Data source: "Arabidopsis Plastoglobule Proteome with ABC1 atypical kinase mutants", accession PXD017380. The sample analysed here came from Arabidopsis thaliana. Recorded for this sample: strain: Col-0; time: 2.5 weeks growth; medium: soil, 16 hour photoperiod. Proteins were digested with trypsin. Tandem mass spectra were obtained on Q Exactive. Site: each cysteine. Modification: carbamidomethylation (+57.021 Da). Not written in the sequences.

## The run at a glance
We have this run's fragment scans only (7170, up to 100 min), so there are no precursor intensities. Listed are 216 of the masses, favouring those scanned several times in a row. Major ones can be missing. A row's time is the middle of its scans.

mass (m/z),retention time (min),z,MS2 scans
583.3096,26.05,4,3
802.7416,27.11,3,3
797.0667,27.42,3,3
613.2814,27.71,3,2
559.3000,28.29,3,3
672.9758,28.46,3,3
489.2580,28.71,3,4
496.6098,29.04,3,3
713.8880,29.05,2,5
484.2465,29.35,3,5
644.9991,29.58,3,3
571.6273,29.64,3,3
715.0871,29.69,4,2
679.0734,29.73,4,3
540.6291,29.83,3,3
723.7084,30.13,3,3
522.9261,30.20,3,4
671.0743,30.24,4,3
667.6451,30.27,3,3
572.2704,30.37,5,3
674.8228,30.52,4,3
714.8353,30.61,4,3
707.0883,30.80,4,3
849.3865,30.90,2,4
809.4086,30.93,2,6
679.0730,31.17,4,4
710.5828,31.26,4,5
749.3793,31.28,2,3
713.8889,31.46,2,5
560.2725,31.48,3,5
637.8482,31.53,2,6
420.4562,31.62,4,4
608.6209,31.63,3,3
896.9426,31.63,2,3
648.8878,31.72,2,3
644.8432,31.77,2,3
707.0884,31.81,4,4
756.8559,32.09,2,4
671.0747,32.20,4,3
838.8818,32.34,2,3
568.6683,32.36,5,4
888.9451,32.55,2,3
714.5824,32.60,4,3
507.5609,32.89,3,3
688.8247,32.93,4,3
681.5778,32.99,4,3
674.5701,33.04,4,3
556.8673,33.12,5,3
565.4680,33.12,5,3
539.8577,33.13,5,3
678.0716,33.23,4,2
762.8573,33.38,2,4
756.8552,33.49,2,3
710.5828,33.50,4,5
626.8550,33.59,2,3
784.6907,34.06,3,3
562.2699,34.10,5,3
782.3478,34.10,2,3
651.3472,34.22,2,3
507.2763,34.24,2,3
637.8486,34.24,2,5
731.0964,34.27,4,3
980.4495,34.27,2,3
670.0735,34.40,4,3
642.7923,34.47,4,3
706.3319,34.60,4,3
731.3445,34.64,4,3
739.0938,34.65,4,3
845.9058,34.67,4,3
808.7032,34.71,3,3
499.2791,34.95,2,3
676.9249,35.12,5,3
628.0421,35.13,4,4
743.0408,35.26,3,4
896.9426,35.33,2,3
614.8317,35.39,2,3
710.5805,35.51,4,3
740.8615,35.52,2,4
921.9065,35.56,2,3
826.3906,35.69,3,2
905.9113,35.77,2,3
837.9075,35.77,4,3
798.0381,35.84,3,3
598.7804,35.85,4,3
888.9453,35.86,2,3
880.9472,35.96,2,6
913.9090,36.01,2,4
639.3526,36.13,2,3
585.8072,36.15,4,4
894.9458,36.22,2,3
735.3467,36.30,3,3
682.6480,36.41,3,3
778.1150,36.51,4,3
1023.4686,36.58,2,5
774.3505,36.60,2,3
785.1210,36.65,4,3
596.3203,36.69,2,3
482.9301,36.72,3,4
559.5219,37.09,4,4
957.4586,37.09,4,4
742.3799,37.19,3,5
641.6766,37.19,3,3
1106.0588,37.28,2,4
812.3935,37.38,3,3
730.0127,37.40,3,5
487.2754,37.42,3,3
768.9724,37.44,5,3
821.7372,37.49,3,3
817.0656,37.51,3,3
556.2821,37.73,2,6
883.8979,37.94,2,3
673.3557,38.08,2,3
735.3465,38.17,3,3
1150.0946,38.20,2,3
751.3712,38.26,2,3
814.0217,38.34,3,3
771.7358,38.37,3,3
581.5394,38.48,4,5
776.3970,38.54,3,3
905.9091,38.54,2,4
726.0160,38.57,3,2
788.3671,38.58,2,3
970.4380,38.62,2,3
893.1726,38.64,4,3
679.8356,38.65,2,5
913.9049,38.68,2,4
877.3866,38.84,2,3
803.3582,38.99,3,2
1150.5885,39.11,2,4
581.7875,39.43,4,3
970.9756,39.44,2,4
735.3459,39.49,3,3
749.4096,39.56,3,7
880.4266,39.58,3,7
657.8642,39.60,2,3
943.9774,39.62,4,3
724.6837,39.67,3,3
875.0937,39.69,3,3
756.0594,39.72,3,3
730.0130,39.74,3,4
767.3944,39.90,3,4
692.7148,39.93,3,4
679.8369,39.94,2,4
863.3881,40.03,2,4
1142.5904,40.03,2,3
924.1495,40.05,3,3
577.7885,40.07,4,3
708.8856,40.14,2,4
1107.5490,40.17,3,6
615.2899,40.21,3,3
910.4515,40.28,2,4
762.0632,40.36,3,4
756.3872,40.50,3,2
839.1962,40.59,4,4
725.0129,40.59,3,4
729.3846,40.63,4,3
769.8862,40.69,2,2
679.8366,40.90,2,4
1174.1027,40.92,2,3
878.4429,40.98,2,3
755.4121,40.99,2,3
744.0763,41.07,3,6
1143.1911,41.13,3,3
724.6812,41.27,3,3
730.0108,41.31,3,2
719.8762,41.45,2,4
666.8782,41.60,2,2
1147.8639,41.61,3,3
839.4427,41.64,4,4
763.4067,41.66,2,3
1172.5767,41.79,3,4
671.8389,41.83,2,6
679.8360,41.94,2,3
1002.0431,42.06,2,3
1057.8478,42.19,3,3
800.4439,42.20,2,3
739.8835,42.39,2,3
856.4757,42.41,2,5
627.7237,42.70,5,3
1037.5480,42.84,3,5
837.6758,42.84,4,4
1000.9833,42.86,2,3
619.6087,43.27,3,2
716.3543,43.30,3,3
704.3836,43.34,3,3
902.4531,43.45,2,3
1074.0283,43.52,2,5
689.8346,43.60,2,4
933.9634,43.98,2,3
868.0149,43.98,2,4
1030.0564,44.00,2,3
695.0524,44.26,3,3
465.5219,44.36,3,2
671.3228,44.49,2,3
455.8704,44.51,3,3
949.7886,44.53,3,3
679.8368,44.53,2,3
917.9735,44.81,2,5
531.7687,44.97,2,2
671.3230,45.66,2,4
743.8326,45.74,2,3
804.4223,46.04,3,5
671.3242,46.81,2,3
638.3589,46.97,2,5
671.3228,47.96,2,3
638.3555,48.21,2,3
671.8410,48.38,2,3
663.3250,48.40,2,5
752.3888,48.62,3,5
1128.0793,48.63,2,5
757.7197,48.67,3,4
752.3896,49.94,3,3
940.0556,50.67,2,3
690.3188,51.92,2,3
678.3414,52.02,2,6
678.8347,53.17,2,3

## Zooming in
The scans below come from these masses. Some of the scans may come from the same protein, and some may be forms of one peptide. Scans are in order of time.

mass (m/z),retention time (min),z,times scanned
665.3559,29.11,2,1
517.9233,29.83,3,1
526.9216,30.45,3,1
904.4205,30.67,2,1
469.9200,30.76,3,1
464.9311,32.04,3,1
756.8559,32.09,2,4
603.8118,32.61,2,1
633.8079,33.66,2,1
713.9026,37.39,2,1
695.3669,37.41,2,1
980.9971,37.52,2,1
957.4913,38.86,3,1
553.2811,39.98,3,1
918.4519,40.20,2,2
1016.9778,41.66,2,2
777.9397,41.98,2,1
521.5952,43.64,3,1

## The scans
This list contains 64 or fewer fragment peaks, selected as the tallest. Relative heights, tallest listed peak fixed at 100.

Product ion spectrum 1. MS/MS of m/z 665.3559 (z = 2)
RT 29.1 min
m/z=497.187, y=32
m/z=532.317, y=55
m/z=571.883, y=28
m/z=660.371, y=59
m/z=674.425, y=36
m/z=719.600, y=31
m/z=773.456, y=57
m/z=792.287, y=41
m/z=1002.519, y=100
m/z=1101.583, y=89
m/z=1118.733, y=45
Hits:
#1 EVVDNIQSQVAK | 90%
Source protein: V-type proton ATPase subunit C (VHA-C, Q9SDS7)
Fragment assignments:
532.32  y_5
660.37  y_6
773.46  y_7
1002.52  y_9
1101.58  y_10

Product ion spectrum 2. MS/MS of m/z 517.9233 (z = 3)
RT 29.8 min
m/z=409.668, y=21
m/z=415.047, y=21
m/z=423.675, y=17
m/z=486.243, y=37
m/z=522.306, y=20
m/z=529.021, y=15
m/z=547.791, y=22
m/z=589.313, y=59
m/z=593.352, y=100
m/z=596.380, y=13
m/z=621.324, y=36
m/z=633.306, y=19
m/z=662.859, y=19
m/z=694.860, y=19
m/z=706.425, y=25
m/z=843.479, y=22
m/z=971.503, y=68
Hits:
#1 YFM[+15.9949]HNHLAFTVR | 99%
Source protein: Transmembrane 9 superfamily member 9 (TMN9, Q9C5N2)
Fragment assignments:
522.31  y_4
593.35  y_5
706.43  y_6
843.48  y_7
547.79  y_9^2
621.32  y_10^2
694.86  y_11^2
423.68  b_6^2
662.86  y_11-CH4SO^2

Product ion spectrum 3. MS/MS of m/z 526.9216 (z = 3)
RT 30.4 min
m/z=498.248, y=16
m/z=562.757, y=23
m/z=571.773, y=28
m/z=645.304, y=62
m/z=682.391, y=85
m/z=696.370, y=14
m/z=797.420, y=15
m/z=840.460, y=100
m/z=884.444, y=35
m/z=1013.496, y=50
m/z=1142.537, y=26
Hits:
#1 AAFFEESTETYKR | 99%
Source protein: Nucleoporin protein Ndc1-Nup protein (At1g73240, Q8LAF4)
Fragment assignments:
696.37  y_5
797.42  y_6
884.44  y_7
1013.50  y_8
1142.54  y_9
571.77  y_9^2
645.30  y_10^2
498.25  y_8-H2O^2

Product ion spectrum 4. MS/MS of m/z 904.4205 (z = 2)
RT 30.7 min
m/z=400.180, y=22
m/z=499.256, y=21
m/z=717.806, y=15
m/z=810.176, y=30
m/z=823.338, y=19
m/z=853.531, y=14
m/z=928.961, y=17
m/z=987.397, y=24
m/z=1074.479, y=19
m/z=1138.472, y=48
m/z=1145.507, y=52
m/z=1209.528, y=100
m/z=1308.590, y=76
Hits:
#1 LGNDVVASEVSM[+15.9949]QDGNR isolated at M+1 | 90%
Source protein: Pleckstrin homology (PH) domain-containing protein (DL4605C, F4JNE2)
Fragment assignments:
823.34  y_7
1138.47  y_10
1209.53  y_11
1308.59  y_12
400.18  b_4
499.26  b_5
1074.48  y_10-CH4SO

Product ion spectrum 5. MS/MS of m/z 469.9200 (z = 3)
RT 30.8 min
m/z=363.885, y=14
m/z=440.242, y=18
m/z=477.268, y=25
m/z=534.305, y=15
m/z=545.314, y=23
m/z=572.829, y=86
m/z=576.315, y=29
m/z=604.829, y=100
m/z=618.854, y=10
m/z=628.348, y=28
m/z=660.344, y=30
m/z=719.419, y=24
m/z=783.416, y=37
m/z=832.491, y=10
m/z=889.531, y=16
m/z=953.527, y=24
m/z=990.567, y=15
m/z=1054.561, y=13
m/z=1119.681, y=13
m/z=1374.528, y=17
Hits:
#1 AQGPTGLGKYLM[+15.9949]R | 90%
Source protein: Photosystem II CP43 reaction center protein (psbC, P56778)
Fragment assignments:
783.42  y_6
953.53  y_8
477.27  y_8^2
1054.56  y_9
576.32  y_10^2
604.83  y_11^2
534.31  y_4-CH4SO
719.42  y_6-CH4SO
440.24  y_7-NH3^2
889.53  y_8-CH4SO
572.83  y_11-CH4SO^2
660.34  y_12-NH3^2

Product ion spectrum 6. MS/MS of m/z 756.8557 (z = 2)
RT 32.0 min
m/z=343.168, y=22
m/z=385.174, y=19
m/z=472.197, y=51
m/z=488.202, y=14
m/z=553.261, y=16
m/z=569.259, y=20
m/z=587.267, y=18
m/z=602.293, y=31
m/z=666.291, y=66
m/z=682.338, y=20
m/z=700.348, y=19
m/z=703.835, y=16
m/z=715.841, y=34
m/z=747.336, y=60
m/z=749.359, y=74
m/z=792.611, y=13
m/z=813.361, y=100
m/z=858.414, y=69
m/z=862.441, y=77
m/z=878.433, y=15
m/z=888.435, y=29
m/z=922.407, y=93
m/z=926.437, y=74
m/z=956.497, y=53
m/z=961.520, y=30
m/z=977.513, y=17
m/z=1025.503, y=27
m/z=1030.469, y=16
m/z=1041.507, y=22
Hits:
#1 SP[+15.9949]TGEVIFGGETM[+15.9949]R | 35%
Source protein: Photosystem II CP43 reaction center protein (psbC, P56778), if the peptide is right
Fragment assignments:
666.29  y_6
813.36  y_7
926.44  y_8
1025.50  y_9
488.20  b_5
587.27  b_6
700.35  b_7
602.29  y_6-CH4SO
749.36  y_7-CH4SO
862.44  y_8-CH4SO
569.26  b_6-H2O
682.34  b_7-H2O

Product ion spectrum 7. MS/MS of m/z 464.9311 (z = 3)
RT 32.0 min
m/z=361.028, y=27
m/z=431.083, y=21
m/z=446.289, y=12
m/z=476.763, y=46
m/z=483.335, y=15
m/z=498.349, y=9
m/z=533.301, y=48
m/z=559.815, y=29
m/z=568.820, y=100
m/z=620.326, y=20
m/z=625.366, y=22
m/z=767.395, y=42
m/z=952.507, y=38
Hits:
#1 [+42.0106]-TIALGKFTKDEK | 99%
Source protein: Photosystem II D2 protein (psbD, P56761)
Fragment assignments:
620.33  y_5
767.40  y_6
952.51  y_8
476.76  y_8^2
533.30  y_9^2
568.82  y_10^2
625.37  y_11^2
559.82  y_10-H2O^2

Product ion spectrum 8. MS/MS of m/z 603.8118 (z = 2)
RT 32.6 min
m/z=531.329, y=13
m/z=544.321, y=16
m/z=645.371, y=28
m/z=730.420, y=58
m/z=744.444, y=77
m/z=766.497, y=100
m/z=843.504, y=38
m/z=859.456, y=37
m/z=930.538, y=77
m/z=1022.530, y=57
Hits:
#1 M[+15.9949]ESVVNLVGSR | 99%
Source protein: 2-carboxy-1,4-naphthoquinone phytyltransferase, chloroplastic (ABC4, Q0WUA3)
Fragment assignments:
531.33  y_5
645.37  y_6
744.44  y_7
843.50  y_8
930.54  y_9

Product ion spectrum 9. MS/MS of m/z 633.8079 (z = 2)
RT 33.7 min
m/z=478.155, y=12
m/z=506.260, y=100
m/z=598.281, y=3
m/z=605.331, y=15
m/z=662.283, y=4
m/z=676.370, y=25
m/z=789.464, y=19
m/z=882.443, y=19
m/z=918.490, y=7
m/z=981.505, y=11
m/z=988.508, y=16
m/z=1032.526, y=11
Hits:
#1 M[+15.9949]SNELAVPFDK | 99%
Source protein: ABC transporter G family member 36 (ABCG36, Q9XIE2)
Fragment assignments:
506.26  y_4
605.33  y_5
676.37  y_6
789.46  y_7
918.49  y_8
1032.53  y_9
478.16  b_4
662.28  b_6
598.28  b_6-CH4SO

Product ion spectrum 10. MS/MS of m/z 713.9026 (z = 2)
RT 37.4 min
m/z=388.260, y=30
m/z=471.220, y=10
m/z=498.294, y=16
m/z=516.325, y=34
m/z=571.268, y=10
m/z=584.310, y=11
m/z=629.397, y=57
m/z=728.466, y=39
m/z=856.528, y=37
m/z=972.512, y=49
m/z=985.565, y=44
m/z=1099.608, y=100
Hits:
#1 DVLNEQVLQLQK | 99%
Source protein: WIT1/2 N-terminal helical bundle domain-containing protein (AXX17_At2g28560, A0A178VW20)
Fragment assignments:
629.40  y_5
728.47  y_6
856.53  y_7
985.57  y_8
1099.61  y_9
571.27  b_5
471.22  internal NEQV

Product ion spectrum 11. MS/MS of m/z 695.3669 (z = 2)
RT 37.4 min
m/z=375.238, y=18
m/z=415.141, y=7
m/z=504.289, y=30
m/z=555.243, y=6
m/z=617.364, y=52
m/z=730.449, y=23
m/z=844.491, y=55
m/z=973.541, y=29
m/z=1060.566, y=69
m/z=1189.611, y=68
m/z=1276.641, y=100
Hits:
#1 ISESENLLESIR | 99%
Source protein: WIT1/2 N-terminal helical bundle domain-containing protein (AXX17_At2g28560, A0A178VW20)
Fragment assignments:
375.24  y_3
617.36  y_5
730.45  y_6
844.49  y_7
973.54  y_8
1060.57  y_9
1189.61  y_10
1276.64  y_11

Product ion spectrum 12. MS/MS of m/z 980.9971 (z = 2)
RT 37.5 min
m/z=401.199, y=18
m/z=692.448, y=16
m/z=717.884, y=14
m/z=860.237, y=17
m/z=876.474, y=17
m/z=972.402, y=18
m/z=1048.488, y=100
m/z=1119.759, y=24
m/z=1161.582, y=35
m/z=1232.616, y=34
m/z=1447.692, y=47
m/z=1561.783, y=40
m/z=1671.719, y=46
Hits:
#1 TDALLSQALSNNSELEQK | 90%
Source protein: WIT1/2 N-terminal helical bundle domain-containing protein (AXX17_At2g28560, A0A178VW20)
Fragment assignments:
1048.49  y_9
1161.58  y_10
1232.62  y_11
1447.69  y_13
401.20  b_4

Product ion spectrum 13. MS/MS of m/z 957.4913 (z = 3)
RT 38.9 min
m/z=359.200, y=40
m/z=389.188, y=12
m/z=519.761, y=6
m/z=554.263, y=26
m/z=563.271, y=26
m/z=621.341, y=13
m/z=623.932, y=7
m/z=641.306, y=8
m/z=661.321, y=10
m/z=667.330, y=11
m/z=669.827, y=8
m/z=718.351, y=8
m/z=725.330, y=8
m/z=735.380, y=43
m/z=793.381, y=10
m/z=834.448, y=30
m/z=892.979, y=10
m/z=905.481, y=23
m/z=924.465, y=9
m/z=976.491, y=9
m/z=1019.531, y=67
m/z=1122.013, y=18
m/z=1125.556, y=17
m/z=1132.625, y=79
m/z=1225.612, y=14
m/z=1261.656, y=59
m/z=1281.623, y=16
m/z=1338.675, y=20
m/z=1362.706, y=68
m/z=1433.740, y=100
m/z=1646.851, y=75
Hits:
#1 M[+15.9949]THAPLGSLNSVGGVATEINAVNYVSPR | 75%
#2 MTH[+15.9949]APLGSLNSVGGVATEINAVNYVSPR | 15%
#3 MTHAP[+15.9949]LGSLNSVGGVATEINAVNYVSPR | 10%
These differ only in where the modification sits.
Source protein: Photosystem II CP43 reaction center protein (psbC, P56778)
Fragment assignments (top candidate):
359.20  y_3
621.34  y_5
735.38  y_6
834.45  y_7
905.48  y_8
1019.53  y_9
1132.63  y_10
1261.66  y_11
1362.71  y_12
1433.74  y_13
1646.85  y_16
667.33  b_6
924.47  b_9
519.76  b_10^2
1125.56  b_11
563.27  b_11^2
1281.62  b_13
641.31  b_13^2
669.83  b_14^2
718.35  y_6-NH3
793.38  b_8-H2O
554.26  b_11-H2O^2
661.32  b_14-NH3^2

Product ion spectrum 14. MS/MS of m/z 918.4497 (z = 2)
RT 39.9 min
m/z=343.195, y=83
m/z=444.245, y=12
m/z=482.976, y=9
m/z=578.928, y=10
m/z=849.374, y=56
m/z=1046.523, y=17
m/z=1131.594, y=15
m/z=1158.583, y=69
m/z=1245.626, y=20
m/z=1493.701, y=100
Hits: no confident match

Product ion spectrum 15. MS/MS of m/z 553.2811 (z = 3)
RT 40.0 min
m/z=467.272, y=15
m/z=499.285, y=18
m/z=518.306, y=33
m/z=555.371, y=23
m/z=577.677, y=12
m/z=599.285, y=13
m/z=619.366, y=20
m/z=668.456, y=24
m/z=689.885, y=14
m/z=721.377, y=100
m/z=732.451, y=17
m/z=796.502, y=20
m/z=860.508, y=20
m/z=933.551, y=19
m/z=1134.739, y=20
Hits:
#1 SEDDLTHQLAM[+15.9949]IIR | 90%
Source protein: DNA-directed RNA polymerase II subunit RPB1 (NRPB1, P18616)
Fragment assignments:
619.37  y_5
732.45  y_6
860.51  y_7
499.29  y_8^2
721.38  y_12^2

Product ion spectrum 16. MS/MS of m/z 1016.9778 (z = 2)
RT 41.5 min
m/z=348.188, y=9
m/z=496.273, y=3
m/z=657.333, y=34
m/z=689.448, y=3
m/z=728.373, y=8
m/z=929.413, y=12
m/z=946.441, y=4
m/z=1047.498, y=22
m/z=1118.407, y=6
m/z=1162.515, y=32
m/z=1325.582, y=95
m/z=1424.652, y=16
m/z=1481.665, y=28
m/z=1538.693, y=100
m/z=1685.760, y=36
Hits:
#1 ALYFGGVYDTW[+31.9898]APGGGDVR | 90%
Source protein: Photosystem II CP43 reaction center protein (psbC, P56778)
Fragment assignments:
657.33  y_7
728.37  y_8
946.44  y_9
1047.50  y_10
1162.52  y_11
1325.58  y_12
1424.65  y_13
1481.67  y_14
1538.69  y_15
1685.76  y_16
929.41  y_9-NH3

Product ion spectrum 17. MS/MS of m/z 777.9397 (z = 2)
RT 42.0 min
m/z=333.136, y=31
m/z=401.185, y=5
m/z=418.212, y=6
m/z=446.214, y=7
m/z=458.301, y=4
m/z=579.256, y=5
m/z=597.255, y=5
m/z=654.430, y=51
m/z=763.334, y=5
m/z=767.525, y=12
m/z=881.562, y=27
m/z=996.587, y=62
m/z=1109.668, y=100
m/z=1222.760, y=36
Hits:
#1 ANM[+15.9949]ILDNLPVAVLR | 99%
Source protein: Transmembrane 9 superfamily member 7 (TMN7, Q9LIC2) (or a close relative)
Fragment assignments:
458.30  y_4
654.43  y_6
767.53  y_7
881.56  y_8
996.59  y_9
1109.67  y_10
1222.76  y_11
446.21  b_4
418.21  a_4

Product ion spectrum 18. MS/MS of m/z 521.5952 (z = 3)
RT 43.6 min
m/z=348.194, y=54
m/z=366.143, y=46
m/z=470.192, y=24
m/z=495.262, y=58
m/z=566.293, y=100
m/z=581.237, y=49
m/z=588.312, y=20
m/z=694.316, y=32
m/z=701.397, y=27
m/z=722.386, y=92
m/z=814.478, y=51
Hits:
#1 FW[+31.9898]SQIFGVAFSNK | 85%
Source protein: Photosystem II D2 protein (psbD, P56761)
Fragment assignments:
348.19  y_3
495.26  y_4
566.29  y_5
722.39  y_7
366.14  b_2
581.24  b_4
694.32  b_5

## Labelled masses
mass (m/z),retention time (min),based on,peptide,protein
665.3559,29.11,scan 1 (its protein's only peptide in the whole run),EVVDNIQSQVAK,VHA-C (rests on one peptide)
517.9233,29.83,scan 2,YFM[+15.9949]HNHLAFTVR,TMN9
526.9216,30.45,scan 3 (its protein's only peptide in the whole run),AAFFEESTETYKR,Nucleoporin protein Ndc1-Nup protein (Q8LAF4) (rests on one peptide)
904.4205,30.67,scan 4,LGNDVVASEVSM[+15.9949]QDGNR isolated at M+1,Pleckstrin homology (PH) domain-containing protein (F4JNE2)
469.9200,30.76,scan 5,AQGPTGLGKYLM[+15.9949]R,psbC
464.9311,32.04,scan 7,[+42.0106]-TIALGKFTKDEK,psbD
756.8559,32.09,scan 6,SP[+15.9949]TGEVIFGGETM[+15.9949]R (only a guess),"psbC, if the peptide is right"
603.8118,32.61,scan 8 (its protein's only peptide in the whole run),M[+15.9949]ESVVNLVGSR,ABC4 (rests on one peptide)
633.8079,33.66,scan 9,M[+15.9949]SNELAVPFDK,ABCG36
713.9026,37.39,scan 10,DVLNEQVLQLQK,WIT1/2 N-terminal helical bundle domain-containing protein (A0A178VW20)
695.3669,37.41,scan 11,ISESENLLESIR,WIT1/2 N-terminal helical bundle domain-containing protein (A0A178VW20)
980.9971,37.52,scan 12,TDALLSQALSNNSELEQK,WIT1/2 N-terminal helical bundle domain-containing protein (A0A178VW20)
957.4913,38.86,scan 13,M[+15.9949]THAPLGSLNSVGGVATEINAVNYVSPR (site uncertain),psbC
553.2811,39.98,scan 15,SEDDLTHQLAM[+15.9949]IIR,NRPB1
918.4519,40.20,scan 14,unknown,-
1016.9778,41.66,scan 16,ALYFGGVYDTW[+31.9898]APGGGDVR,psbC
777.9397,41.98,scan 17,ANM[+15.9949]ILDNLPVAVLR,TMN7 (or a close relative)
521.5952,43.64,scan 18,FW[+31.9898]SQIFGVAFSNK,psbD

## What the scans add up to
- Scans 5, 13 and 16: 3 peptides of Photosystem II CP43 reaction center protein (psbC, P56778). These scans cover residues 179-197, 331-343 and 396-423 of its 473 residues. Scan 6 may belong here too.
- Scans 7 and 18: 2 peptides of Photosystem II D2 protein (psbD, P56761). These scans cover residues 2-13 and 253-265 of its 353 residues.
- Scans 10, 11 and 12: 3 peptides of WIT1/2 N-terminal helical bundle domain-containing protein (AXX17_At2g28560, A0A178VW20). These scans cover residues 436-453, 727-738 and 1180-1191 of its 1333 residues.